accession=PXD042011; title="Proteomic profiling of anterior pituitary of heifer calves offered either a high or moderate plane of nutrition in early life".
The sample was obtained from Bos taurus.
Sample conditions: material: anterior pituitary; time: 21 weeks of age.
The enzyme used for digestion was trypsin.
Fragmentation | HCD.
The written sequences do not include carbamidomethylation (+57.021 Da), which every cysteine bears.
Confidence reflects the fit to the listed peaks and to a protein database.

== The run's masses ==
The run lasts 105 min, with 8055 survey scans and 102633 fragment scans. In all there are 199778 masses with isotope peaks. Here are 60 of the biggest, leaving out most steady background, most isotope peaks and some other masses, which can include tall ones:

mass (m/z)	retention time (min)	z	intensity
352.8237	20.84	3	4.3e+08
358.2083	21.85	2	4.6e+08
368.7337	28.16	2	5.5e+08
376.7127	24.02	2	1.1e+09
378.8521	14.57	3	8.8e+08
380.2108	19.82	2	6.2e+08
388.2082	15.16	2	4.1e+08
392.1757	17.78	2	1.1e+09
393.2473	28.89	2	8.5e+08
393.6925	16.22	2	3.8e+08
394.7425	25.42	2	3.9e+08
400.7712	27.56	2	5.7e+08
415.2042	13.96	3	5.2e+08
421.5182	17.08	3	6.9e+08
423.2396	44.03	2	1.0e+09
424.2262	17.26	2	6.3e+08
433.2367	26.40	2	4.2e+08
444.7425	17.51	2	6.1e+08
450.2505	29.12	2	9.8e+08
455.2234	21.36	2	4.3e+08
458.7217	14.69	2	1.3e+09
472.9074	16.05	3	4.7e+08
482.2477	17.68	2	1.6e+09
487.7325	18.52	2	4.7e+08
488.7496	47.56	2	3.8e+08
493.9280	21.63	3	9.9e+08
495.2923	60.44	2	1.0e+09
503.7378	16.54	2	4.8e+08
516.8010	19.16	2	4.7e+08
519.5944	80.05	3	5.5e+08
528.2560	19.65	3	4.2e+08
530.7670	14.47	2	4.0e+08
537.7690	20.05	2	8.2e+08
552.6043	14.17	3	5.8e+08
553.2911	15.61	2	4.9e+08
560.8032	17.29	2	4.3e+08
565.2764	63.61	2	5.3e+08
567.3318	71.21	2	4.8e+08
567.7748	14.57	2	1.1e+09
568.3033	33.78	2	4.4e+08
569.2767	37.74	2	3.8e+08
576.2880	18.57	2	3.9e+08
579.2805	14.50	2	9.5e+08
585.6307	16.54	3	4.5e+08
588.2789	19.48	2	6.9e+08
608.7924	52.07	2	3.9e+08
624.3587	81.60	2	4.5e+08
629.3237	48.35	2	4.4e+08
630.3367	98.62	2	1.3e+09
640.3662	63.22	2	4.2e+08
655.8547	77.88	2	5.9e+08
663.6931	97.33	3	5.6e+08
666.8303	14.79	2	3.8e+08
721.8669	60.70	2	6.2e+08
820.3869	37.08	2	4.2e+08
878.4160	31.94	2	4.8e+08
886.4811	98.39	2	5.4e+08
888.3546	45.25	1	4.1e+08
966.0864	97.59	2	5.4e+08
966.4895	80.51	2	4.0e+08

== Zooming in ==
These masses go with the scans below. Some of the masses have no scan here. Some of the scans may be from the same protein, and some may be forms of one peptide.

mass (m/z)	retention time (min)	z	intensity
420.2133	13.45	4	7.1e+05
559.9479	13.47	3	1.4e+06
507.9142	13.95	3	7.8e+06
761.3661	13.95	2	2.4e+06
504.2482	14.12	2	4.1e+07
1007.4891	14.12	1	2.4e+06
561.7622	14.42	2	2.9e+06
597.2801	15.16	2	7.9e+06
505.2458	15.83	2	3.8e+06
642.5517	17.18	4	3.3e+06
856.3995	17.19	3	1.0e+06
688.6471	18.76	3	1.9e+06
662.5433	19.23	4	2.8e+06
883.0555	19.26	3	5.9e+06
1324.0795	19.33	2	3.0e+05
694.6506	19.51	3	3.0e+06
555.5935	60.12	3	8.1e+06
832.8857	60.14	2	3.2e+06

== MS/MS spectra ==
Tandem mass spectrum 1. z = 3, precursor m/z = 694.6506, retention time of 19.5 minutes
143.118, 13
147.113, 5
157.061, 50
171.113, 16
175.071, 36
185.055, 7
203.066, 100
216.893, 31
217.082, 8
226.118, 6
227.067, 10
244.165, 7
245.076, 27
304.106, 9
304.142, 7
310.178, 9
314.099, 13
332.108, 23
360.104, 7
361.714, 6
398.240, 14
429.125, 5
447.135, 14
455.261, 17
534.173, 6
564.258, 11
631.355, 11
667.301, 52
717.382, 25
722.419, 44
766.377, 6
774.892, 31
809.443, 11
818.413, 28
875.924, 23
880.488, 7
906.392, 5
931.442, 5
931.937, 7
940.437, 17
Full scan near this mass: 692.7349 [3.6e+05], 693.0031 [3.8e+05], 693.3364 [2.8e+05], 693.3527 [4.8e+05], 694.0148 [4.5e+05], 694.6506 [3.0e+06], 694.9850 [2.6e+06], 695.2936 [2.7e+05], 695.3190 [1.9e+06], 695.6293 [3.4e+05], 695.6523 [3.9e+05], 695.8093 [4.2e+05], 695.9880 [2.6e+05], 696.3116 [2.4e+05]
Top hit: SDEDSDGDRPQASPGLGPGPK
Confidence: 99%
Protein: Chromogranin-A (CHGA, P05059)
Fragment assignments: 203.07 -> b2, 722.42 -> y8, 175.07 -> a2, 774.89 -> y16^2+, 818.41 -> y17^2+, 245.08 -> internal-DE, 717.38 -> y15^2+, 875.92 -> y18^2+, 332.11 -> b3, 455.26 -> y5, 940.44 -> y19^2+, 171.11 -> internal-GL, 398.24 -> y4, 447.14 -> b4, 314.10 -> b3-H2O, 143.12 -> internal-GL-CO, 809.44 -> y9, 631.36 -> y13^2+, 227.07 -> internal-DE-H2O, 217.08 -> internal-DE-CO, 360.10 -> internal-DED, 880.49 -> y10, 244.17 -> y2, 931.94 -> y19-NH3^2+, 185.06 -> b2-H2O, 766.38 -> y16-NH3^2+, 534.17 -> b5, 226.12 -> internal-PQ, 361.71 -> y8^2+, 931.44 -> y19-H2O^2+, 147.11 -> y1, 429.13 -> b4-H2O

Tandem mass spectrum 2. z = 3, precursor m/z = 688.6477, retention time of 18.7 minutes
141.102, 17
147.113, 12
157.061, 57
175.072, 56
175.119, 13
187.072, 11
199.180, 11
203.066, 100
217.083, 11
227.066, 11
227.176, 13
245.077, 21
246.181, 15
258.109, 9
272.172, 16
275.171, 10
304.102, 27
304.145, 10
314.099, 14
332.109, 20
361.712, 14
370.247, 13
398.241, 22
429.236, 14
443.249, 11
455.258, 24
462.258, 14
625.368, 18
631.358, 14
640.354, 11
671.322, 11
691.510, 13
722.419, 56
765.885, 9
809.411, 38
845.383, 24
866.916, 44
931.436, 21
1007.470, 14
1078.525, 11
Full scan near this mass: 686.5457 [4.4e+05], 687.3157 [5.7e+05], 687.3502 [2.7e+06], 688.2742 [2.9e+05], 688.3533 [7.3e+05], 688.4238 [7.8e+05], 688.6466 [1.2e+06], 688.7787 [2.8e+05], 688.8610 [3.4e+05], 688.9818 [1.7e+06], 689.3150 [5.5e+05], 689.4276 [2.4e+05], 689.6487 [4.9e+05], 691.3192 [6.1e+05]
Top hit: SDEDSDGD(-18.01)RPQASPGLGPGPK
Confidence: 40%
Lower-ranked matches: SDEDSD(-18.01)GDRPQASPGLGPGPK (40%); SDEDSDGDRPQAS(-18.01)PGLGPGPK (5%); other (15%)
Positional isomers that this scan does not fully resolve.
Protein: Chromogranin-A (CHGA, P05059)
Fragment assignments under the best match: 203.07 -> b2, 722.42 -> y8, 175.07 -> a2, 866.92 -> y18^2+, 809.41 -> y17^2+, 455.26 -> y5, 398.24 -> y4, 245.08 -> internal-DE, 931.44 -> y19^2+, 332.11 -> b3, 625.37 -> y7, 314.10 -> b3-H2O, 631.36 -> y13^2+, 361.71 -> y8^2+, 147.11 -> y1, 217.08 -> internal-DE-CO, 227.07 -> internal-DE-H2O, 765.89 -> y16^2+

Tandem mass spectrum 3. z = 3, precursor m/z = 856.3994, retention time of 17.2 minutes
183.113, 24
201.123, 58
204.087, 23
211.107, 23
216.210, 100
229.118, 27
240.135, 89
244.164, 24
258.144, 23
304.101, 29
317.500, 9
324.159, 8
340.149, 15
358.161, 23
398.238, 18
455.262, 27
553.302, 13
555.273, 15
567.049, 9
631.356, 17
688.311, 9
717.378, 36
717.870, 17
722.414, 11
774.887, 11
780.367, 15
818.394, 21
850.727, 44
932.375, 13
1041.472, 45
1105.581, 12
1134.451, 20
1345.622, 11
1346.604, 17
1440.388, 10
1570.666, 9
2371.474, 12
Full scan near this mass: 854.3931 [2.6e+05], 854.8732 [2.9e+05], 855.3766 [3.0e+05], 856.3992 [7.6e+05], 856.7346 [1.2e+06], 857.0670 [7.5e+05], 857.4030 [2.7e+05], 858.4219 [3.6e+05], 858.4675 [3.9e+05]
Compared with scan 1, this peptide measures about 485.25 Da heavier. Shared peaks include that scan's y2, y4, y5, y8, y13^2+, y15^2+, y16^2+ and y17^2+. Shifted by that mass: that scan's b2 to 688.31 (b6 here), b4 to 932.38 (b8 here).
Top hit: EVEKSDEDSDGDRPQASPGLGPGPK
Confidence: 99%
Protein: Chromogranin-A (CHGA, P05059)
Fragment assignments: 240.14 -> internal-EK-H2O, 201.12 -> a2, 1041.47 -> y21^2+, 850.73 -> prec-NH3^3+, 717.38 -> y15^2+, 229.12 -> b2, 455.26 -> y5, 244.16 -> y2, 258.14 -> internal-EK, 358.16 -> b3, 211.11 -> b2-H2O, 818.39 -> y17^2+, 1134.45 -> b10, 398.24 -> y4, 631.36 -> y13^2+, 340.15 -> b3-H2O, 555.27 -> b5-H2O, 932.38 -> b8, 553.30 -> y12^2+, 1105.58 -> y12, 774.89 -> y16^2+, 722.41 -> y8, 688.31 -> b6

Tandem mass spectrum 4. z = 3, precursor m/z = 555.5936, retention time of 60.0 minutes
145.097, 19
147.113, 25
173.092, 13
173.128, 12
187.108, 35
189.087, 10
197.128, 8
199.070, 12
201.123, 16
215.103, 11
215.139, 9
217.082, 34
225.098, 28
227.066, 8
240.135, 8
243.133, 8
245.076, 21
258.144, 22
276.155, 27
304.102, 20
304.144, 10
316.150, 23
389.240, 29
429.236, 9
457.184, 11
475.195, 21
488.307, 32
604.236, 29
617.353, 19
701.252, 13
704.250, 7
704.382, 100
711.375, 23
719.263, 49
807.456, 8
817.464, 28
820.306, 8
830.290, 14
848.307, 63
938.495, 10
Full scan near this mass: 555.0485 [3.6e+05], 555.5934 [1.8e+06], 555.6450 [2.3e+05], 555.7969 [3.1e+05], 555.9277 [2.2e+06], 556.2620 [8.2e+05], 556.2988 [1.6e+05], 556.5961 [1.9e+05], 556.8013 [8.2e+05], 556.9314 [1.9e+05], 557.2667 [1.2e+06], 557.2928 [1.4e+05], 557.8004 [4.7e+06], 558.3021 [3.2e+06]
Top hit: HSSYEDELSEVLEK
Confidence: 99%
Protein: Chromogranin-A (CHGA, P05059)
Fragment assignments: 704.38 -> y6, 848.31 -> b7, 719.26 -> b6, 217.08 -> internal-SE, 488.31 -> y4, 604.24 -> b5, 389.24 -> y3, 817.46 -> y7, 225.10 -> b2, 276.16 -> y2, 147.11 -> y1, 316.15 -> internal-SEV, 258.14 -> y2-H2O, 245.08 -> internal-ED, 475.20 -> b4, 617.35 -> y5, 201.12 -> internal-LS, 830.29 -> b7-H2O, 701.25 -> b6-H2O, 173.13 -> internal-LS-CO, 199.07 -> internal-SE-H2O, 457.18 -> b4-H2O, 189.09 -> internal-SE-CO, 429.24 -> internal-LSEV, 215.14 -> internal-EL-CO, 227.07 -> internal-ED-H2O, 820.31 -> a7, 243.13 -> internal-EL

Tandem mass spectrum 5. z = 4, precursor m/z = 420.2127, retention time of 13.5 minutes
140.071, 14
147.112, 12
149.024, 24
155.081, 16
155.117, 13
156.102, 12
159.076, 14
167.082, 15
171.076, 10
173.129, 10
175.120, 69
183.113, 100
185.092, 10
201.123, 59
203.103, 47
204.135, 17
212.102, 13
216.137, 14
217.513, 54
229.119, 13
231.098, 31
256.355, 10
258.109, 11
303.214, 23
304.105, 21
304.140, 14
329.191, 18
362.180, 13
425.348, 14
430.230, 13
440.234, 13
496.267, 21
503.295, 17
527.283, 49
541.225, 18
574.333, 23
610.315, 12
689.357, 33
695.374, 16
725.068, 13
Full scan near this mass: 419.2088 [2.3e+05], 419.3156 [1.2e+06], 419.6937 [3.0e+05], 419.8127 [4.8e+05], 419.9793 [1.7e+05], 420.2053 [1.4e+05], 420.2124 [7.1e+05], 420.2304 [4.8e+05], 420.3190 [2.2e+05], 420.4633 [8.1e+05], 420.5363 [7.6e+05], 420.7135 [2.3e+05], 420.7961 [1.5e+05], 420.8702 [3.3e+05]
Top hit: EVTEEVSSKDAAEKR
Confidence: 99%
Protein: Chromogranin-A (CHGA, P05059)
Fragment assignments: 175.12 -> y1, 201.12 -> a2, 689.36 -> y6, 574.33 -> y5, 303.21 -> y2, 496.27 -> y9^2+, 503.30 -> y4, 229.12 -> b2, 610.32 -> y11^2+, 258.11 -> internal-DAA

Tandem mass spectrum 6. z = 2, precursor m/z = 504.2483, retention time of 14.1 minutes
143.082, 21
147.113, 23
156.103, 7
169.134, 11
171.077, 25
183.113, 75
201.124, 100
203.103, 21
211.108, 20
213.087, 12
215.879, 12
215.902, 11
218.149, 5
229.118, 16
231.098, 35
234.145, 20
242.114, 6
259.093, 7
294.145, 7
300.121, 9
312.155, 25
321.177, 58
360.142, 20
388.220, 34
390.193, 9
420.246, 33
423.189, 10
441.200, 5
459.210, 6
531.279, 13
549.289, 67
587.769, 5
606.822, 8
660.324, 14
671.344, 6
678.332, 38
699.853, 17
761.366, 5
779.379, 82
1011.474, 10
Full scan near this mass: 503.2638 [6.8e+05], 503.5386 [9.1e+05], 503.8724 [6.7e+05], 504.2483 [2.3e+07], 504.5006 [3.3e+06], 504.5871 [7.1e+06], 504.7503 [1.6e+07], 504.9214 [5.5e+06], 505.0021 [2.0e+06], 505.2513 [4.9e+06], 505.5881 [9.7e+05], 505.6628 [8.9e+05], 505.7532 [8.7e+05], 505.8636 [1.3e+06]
Top hit: EVTEEVSSK
Confidence: 99%
Protein: Chromogranin-A (CHGA, P05059)
Fragment assignments: 201.12 -> a2, 779.38 -> y7, 549.29 -> y5, 321.18 -> y3, 678.33 -> y6, 231.10 -> internal-TE, 420.25 -> y4, 312.16 -> b3-H2O, 147.11 -> y1, 203.10 -> internal-TE-CO, 234.15 -> y2, 211.11 -> b2-H2O, 360.14 -> internal-TEE, 229.12 -> b2, 660.32 -> y6-H2O, 531.28 -> y5-H2O, 213.09 -> internal-TE-H2O, 390.19 -> y7^2+, 259.09 -> internal-EE, 459.21 -> b4, 761.37 -> y7-H2O, 441.20 -> b4-H2O

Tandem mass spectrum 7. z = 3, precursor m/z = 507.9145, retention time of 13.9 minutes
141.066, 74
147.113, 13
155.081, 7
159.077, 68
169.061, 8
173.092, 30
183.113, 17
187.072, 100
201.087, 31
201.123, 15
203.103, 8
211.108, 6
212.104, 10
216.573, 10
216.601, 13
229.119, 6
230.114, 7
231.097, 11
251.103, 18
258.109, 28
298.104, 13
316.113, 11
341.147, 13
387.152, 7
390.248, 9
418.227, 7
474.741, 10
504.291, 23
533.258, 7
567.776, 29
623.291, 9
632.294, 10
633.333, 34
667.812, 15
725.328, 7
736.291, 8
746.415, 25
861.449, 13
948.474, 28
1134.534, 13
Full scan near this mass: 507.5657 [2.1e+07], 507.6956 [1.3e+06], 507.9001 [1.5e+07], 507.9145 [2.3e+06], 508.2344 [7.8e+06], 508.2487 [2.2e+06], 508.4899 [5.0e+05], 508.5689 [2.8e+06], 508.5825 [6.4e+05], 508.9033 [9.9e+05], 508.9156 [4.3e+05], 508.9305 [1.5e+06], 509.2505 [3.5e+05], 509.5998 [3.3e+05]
Relative to scan 5, the neutral mass is about 156.10 Da lighter. The peaks in common include scan 5's b2. Shifted by that mass: that scan's y2 to 147.11 (y1 here), y5 to 418.23 (y4 here), y6 to 533.26 (y5 here).
Top hit: EVTEEVSSKDAAEK
Confidence: 90%
Protein: Chromogranin-A (CHGA, P05059)
Fragment assignments: 201.12 -> a2, 147.11 -> y1, 533.26 -> y5, 418.23 -> y4, 211.11 -> b2-H2O, 229.12 -> b2

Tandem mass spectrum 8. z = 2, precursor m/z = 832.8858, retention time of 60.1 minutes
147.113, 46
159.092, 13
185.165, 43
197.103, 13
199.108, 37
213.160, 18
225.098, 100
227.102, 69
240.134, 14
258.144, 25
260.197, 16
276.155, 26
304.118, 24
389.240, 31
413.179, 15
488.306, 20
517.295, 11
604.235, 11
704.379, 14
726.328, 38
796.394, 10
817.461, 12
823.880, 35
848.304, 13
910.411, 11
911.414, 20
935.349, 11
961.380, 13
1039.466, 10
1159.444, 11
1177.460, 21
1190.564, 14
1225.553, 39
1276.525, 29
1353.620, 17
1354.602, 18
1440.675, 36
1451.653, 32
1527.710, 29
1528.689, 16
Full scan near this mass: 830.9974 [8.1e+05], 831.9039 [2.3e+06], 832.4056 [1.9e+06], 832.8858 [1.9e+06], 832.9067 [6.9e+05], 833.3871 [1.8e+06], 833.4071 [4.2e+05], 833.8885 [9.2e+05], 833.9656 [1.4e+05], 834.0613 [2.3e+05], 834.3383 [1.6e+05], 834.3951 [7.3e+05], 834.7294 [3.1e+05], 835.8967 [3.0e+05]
Same neutral mass as scan 4, in a different charge state and at about the same time. Recurring here: that scan's b5, b7, y1, y2, y3, y4, y6 and y7.
Top hit: HSSYEDELSEVLEK
Confidence: 99%
Protein: Chromogranin-A (CHGA, P05059)
Fragment assignments: 225.10 -> b2, 147.11 -> y1, 185.17 -> internal-VL-CO, 1440.68 -> y12, 823.88 -> prec-H2O^2+, 389.24 -> y3, 1276.53 -> b11, 1527.71 -> y13, 276.16 -> y2, 258.14 -> y2-H2O, 1177.46 -> b10, 488.31 -> y4, 213.16 -> internal-VL, 1353.62 -> y11, 1190.56 -> y10, 704.38 -> y6, 848.30 -> b7, 961.38 -> b8, 197.10 -> a2, 817.46 -> y7, 604.24 -> b5, 1159.44 -> b10-H2O

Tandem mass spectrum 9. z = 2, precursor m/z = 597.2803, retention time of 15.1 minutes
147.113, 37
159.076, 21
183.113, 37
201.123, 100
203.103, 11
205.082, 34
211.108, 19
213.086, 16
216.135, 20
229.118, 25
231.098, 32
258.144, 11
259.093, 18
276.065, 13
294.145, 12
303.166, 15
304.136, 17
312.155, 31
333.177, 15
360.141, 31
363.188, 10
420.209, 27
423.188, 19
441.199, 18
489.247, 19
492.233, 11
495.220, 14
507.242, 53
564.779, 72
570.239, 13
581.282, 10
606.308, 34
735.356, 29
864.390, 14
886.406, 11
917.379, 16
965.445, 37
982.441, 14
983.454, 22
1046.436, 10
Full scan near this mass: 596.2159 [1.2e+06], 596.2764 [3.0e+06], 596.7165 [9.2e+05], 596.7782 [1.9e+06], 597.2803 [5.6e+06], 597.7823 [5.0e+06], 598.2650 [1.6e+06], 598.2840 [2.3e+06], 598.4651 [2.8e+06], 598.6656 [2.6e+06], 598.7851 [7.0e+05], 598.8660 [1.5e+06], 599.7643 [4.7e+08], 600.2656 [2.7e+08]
Relative to scan 6, the neutral mass is about 186.06 Da heavier. The peaks in common include that scan's b2. Moved by the same mass: scan 6's y1 to 333.18 (y3 here), y2 to 420.21 (y4 here), y3 to 507.24 (y5 here), y4 to 606.31 (y6 here), y5 to 735.36 (y7 here).
Top hit: EVTEEVSSKDA
Confidence: 99%
Protein: Chromogranin-A (CHGA, P05059)
Fragment assignments: 201.12 -> a2, 507.24 -> y5, 965.45 -> y9, 606.31 -> y6, 205.08 -> y2, 231.10 -> internal-TE, 312.16 -> b3-H2O, 360.14 -> internal-TEE, 735.36 -> y7, 420.21 -> y4, 229.12 -> b2, 216.14 -> internal-SK, 211.11 -> b2-H2O, 441.20 -> b4-H2O, 259.09 -> internal-EE, 213.09 -> internal-TE-H2O, 333.18 -> y3, 303.17 -> internal-SSK, 864.39 -> y8, 570.24 -> b5-H2O, 203.10 -> internal-TE-CO

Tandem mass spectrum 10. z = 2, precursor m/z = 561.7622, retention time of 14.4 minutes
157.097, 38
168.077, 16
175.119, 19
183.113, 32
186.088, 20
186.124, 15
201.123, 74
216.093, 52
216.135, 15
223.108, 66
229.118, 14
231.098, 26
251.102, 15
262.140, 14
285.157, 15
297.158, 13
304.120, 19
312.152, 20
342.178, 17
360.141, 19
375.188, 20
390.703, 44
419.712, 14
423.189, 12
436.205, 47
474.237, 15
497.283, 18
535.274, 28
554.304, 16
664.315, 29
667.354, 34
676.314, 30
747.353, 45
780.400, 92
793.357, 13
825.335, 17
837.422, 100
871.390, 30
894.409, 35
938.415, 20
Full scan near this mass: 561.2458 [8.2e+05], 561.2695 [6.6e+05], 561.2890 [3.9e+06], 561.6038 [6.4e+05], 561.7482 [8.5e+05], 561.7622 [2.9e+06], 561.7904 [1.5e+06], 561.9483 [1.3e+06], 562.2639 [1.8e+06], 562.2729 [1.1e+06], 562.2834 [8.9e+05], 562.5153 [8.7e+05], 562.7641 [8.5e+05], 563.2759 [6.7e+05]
Relative to scan 9, this peptide measures about 71.04 Da lighter. Recurring here: scan 9's b2. Shifted by that mass: that scan's y3 to 262.14 (y2 here), y5 to 436.21 (y4 here), y6 to 535.27 (y5 here), y7 to 664.32 (y6 here), y8 to 793.36 (y7 here).
Top hit: EVTEEVSSKD
Confidence: 99%
Protein: Chromogranin-A (CHGA, P05059)
Fragment assignments: 201.12 -> a2, 436.21 -> y4, 894.41 -> y8, 664.32 -> y6, 535.27 -> y5, 312.15 -> b3-H2O, 360.14 -> internal-TEE, 262.14 -> y2, 229.12 -> b2, 793.36 -> y7

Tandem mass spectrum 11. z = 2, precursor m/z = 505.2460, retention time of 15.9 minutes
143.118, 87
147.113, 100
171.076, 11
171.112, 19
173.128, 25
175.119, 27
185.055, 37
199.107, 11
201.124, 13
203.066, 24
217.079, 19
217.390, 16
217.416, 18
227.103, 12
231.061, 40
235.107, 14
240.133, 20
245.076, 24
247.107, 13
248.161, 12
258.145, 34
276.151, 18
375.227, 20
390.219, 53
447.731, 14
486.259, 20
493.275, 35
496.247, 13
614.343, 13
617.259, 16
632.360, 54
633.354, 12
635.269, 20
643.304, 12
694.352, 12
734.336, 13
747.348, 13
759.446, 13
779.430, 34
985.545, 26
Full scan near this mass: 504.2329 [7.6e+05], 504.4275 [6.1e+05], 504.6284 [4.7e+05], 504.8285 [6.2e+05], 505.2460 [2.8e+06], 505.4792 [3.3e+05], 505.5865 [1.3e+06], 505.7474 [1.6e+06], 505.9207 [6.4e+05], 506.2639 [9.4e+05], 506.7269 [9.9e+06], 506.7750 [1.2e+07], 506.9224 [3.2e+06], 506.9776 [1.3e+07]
Top hit: DDFKEVEK
Confidence: 99%
Protein: Chromogranin-A (CHGA, P05059)
Fragment assignments: 147.11 -> y1, 632.36 -> y5, 390.22 -> y6^2+, 231.06 -> b2, 779.43 -> y6, 258.15 -> y2-H2O, 203.07 -> a2, 486.26 -> y4-H2O, 635.27 -> b5, 375.23 -> y3, 617.26 -> b5-H2O, 447.73 -> y7^2+, 734.34 -> b6

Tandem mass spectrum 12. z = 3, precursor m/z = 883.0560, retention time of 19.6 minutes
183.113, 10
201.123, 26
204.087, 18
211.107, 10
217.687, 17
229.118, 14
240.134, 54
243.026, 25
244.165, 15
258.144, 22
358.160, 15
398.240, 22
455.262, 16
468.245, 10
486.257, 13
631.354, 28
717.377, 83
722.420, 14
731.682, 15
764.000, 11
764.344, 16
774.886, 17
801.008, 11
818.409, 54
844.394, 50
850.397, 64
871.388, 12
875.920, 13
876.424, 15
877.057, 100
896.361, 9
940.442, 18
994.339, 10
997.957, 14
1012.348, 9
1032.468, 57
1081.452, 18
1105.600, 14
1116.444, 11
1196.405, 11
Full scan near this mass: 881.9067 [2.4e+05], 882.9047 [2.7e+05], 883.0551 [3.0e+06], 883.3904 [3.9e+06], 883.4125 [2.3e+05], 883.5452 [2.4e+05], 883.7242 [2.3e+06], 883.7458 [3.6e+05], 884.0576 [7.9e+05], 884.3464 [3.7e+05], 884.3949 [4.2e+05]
Relative to scan 3, the neutral mass is about 79.97 Da heavier. Shared peaks include that scan's y4, y5, y8, y12, y13^2+, y15^2+, y16^2+ and y17^2+. Moved by the same mass, divided by the ion's charge: scan 3's b8 to 1012.35, y21^2+ to 1081.45.
Top hit: EVEKS(+79.97)DEDSDGDRPQASPGLGPGPK
Confidence: 98%
Protein: Chromogranin-A (CHGA, P05059)
Fragment assignments: 877.06 -> prec-H2O^3+, 717.38 -> y15^2+, 850.40 -> prec-H3PO4^3+, 1032.47 -> y21-H3PO4^2+, 240.13 -> internal-EK-H2O, 818.41 -> y17^2+, 631.35 -> y13^2+, 201.12 -> a2, 398.24 -> y4, 258.14 -> internal-EK, 940.44 -> y19^2+, 1081.45 -> y21^2+, 774.89 -> y16^2+, 455.26 -> y5, 244.17 -> y2, 876.42 -> y18^2+ isotope, 358.16 -> b3, 722.42 -> y8, 1105.60 -> y12, 229.12 -> b2, 997.96 -> y20^2+, 486.26 -> b4, 875.92 -> y18^2+, 1196.41 -> b10-H2O, 764.00 -> y22^3+, 994.34 -> b8-H2O, 468.25 -> b4-H2O, 211.11 -> b2-H2O, 1012.35 -> b8

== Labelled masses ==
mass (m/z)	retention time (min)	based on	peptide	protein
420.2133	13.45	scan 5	EVTEEVSSKDAAEKR	CHGA
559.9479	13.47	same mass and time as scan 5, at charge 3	EVTEEVSSKDAAEKR	CHGA
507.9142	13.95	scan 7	EVTEEVSSKDAAEK	CHGA
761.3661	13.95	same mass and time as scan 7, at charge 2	EVTEEVSSKDAAEK	CHGA
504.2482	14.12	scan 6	EVTEEVSSK	CHGA
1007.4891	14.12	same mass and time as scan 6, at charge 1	EVTEEVSSK	CHGA
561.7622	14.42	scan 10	EVTEEVSSKD	CHGA
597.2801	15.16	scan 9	EVTEEVSSKDA	CHGA
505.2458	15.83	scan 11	DDFKEVEK	CHGA
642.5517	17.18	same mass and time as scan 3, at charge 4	EVEKSDEDSDGDRPQASPGLGPGPK	CHGA
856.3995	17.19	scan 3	EVEKSDEDSDGDRPQASPGLGPGPK	CHGA
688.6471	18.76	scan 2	SDEDSDGD(-18.01)RPQASPGLGPGPK (site uncertain)	CHGA
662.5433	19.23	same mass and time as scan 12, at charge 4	EVEKS(+79.97)DEDSDGDRPQASPGLGPGPK	CHGA
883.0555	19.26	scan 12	EVEKS(+79.97)DEDSDGDRPQASPGLGPGPK	CHGA
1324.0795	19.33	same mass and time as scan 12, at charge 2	EVEKS(+79.97)DEDSDGDRPQASPGLGPGPK	CHGA
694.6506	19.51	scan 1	SDEDSDGDRPQASPGLGPGPK	CHGA
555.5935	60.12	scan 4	HSSYEDELSEVLEK	CHGA
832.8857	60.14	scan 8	HSSYEDELSEVLEK	CHGA

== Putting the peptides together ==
- Scans 1, 2, 3, 4, 5, 6, 7, 8, 9, 10, 11 and 12: 9 peptides of Chromogranin-A (CHGA, P05059). These scans cover residues 97-110 and 119-162 of its 449 residues.